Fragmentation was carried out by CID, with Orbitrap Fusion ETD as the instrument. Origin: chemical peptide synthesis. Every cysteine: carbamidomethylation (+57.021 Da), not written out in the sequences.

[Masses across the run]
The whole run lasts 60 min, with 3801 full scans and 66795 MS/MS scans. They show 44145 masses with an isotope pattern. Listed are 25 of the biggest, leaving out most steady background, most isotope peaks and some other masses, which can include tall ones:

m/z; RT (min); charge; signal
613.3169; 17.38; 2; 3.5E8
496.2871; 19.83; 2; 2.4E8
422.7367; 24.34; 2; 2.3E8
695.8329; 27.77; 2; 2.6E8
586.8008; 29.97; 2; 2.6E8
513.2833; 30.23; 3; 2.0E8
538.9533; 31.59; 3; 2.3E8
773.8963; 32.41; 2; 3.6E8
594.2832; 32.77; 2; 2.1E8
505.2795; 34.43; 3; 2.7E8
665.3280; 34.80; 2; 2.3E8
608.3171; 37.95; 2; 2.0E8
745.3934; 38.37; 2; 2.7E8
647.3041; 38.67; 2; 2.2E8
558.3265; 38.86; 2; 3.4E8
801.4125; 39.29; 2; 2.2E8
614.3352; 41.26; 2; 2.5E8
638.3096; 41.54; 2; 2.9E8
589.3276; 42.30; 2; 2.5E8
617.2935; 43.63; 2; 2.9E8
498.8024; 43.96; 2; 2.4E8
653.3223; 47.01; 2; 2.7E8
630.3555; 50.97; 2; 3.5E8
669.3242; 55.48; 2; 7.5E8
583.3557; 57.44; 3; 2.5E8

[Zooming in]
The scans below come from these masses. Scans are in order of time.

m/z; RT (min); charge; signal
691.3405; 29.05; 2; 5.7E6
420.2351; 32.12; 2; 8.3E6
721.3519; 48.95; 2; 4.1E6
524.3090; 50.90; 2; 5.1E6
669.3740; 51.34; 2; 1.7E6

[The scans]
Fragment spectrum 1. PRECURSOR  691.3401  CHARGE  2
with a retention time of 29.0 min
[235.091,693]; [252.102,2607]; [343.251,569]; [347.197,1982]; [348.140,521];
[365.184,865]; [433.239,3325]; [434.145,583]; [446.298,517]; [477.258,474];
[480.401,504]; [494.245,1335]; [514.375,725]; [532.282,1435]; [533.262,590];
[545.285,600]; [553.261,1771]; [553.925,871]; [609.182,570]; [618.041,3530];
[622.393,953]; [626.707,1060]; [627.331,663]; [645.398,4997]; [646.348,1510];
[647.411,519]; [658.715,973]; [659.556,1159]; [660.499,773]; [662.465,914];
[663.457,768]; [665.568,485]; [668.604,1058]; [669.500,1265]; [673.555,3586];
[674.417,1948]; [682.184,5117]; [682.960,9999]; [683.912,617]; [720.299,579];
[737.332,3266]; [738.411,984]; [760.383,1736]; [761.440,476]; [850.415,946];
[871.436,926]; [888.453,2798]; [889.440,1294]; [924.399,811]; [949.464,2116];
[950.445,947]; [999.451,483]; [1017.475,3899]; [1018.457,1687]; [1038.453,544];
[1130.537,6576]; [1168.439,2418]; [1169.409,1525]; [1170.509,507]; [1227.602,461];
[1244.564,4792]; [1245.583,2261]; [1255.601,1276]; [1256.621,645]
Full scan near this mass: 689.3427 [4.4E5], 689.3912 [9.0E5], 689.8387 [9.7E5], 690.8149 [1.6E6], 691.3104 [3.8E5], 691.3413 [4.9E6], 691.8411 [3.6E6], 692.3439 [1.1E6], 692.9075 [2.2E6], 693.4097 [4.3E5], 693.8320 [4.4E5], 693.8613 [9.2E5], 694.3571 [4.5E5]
Proposed peptide: HNLEQDLVREE
Match confidence: near certain
Not ruled out: none close
Fragment matches: b2-NH3 235.091; b2 252.102; b3 365.184; b4 494.245; y4 532.282; y5-H2O 627.331; b6-NH3 720.299; b6 737.332; y6 760.383; b7 850.415; y7-NH3 871.436; y7 888.453; b8 949.464; y8-H2O 999.451; y8 1017.475; y9 1130.537; y10-NH3 1227.602; y10 1244.564; y10 isotope 1245.583

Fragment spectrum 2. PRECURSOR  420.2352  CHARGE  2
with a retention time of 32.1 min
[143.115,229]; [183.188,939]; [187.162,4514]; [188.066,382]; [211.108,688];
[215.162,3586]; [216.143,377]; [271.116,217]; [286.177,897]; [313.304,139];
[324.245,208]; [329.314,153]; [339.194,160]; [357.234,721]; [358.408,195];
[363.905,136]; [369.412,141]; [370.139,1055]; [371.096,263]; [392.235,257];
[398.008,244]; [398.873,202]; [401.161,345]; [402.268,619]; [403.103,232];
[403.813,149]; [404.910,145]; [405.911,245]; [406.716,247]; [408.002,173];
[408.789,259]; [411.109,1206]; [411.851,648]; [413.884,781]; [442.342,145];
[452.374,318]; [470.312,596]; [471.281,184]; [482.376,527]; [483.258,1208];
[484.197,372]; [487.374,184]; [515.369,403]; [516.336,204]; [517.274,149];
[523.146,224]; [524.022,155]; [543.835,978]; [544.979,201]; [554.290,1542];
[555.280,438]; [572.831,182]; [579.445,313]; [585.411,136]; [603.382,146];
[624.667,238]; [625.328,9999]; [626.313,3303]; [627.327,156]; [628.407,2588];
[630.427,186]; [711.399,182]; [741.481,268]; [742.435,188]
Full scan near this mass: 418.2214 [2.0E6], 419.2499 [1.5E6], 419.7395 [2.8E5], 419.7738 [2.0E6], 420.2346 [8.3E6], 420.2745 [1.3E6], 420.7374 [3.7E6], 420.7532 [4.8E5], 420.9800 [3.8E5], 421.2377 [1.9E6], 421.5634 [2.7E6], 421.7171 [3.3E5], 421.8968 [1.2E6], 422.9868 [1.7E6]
Proposed peptide: TLAALVDH
Match confidence: near certain
Not ruled out: none close
Fragment matches: b3 286.177; b4-H2O 339.194; b5 470.312; y4 483.258; y5 554.290; y6 625.328

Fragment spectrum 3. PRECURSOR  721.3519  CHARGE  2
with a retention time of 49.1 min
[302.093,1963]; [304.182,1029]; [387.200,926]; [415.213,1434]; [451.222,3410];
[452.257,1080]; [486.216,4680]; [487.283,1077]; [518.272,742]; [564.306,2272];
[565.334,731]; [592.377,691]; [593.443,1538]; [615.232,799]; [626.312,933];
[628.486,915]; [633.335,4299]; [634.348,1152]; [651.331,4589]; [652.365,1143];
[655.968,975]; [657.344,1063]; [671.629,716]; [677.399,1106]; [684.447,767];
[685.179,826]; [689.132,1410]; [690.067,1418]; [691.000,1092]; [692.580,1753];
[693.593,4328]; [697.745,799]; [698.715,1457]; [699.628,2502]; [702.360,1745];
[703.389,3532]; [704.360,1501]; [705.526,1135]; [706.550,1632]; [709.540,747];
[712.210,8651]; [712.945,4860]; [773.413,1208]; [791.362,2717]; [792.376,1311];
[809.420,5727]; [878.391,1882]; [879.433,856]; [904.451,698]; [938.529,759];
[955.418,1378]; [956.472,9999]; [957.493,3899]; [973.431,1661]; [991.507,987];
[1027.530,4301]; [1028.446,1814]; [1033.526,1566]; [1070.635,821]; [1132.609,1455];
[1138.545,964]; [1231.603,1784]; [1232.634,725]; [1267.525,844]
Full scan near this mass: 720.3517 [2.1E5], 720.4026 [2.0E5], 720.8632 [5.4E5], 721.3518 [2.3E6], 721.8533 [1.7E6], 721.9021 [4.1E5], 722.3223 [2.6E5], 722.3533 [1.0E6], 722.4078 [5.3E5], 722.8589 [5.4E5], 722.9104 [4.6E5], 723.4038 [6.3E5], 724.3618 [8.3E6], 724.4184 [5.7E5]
Proposed peptide: DADLAFSASLFER
Match confidence: near certain
Not ruled out: none close
Fragment matches: b3 302.093; y3 451.222; b5 486.216; y4 564.306; y5-H2O 633.335; y5-H2O isotope 634.348; y5 651.331; y6-H2O 704.360; b8 791.362; y7-NH3 792.376; y7 809.420; b9 878.391; y8 956.472; b10-H2O 973.431; b10 991.507; y9 1027.530; b11 1138.545

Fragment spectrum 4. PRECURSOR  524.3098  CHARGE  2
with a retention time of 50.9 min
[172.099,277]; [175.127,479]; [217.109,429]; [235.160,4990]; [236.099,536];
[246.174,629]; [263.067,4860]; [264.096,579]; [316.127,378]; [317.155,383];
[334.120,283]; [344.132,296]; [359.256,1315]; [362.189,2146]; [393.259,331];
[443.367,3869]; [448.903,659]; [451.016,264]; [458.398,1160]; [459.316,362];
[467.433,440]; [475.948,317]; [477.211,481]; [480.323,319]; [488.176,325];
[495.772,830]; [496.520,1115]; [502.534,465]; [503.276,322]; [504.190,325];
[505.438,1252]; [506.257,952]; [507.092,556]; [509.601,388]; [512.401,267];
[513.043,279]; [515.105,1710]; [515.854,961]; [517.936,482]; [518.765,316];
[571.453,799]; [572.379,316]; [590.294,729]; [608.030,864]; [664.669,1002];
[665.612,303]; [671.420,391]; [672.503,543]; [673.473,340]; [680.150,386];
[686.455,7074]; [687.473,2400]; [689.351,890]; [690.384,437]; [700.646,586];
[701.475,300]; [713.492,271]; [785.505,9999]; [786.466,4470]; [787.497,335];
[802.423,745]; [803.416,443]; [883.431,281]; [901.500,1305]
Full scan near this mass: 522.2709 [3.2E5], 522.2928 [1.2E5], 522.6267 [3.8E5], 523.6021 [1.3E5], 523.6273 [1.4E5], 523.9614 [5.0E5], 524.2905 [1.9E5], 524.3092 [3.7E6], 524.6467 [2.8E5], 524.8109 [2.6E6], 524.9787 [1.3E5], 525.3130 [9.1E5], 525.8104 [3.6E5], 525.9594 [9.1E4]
Proposed peptide: DFVDLVLVK
Match confidence: likely
Not ruled out: none close
Fragment matches: y2 246.174; y3 359.256; y7++ 393.259; b4 477.211; b5 590.294; y6 686.455; b6 689.351; y7 785.505; b7 802.423; b7 isotope 803.416; b8 901.500

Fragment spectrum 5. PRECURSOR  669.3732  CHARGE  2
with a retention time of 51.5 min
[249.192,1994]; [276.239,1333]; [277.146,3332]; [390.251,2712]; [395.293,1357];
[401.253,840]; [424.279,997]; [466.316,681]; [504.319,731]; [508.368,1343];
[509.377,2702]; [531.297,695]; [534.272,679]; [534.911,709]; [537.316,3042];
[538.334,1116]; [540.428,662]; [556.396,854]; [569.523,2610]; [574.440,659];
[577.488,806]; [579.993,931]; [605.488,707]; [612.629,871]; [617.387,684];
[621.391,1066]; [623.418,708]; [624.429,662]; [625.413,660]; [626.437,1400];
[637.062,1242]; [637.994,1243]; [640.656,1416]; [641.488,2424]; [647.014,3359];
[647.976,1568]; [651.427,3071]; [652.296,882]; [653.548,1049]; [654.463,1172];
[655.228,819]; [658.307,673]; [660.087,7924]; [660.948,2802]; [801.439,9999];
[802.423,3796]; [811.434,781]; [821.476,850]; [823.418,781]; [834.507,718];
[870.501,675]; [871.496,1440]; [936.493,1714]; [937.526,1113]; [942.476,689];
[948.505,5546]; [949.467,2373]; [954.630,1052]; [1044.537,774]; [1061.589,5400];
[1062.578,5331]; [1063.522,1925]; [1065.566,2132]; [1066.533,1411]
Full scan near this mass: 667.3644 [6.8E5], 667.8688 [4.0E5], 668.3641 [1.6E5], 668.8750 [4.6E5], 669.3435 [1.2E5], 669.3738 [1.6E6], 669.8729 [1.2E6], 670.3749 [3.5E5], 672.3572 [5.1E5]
Proposed peptide: YLLFPSLEVKE
Match confidence: near certain
Not ruled out: none close
Fragment matches: b2 277.146; b3 390.251; y9++ 531.297; b4 537.316; y7 801.439; b7 834.507; y8 948.505; b9-H2O 1044.537; y9 1061.589; b9 1062.578

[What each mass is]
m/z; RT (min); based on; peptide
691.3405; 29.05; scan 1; HNLEQDLVREE
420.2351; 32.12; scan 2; TLAALVDH
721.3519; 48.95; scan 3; DADLAFSASLFER
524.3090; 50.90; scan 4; DFVDLVLVK (uncertain)
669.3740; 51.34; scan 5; YLLFPSLEVKE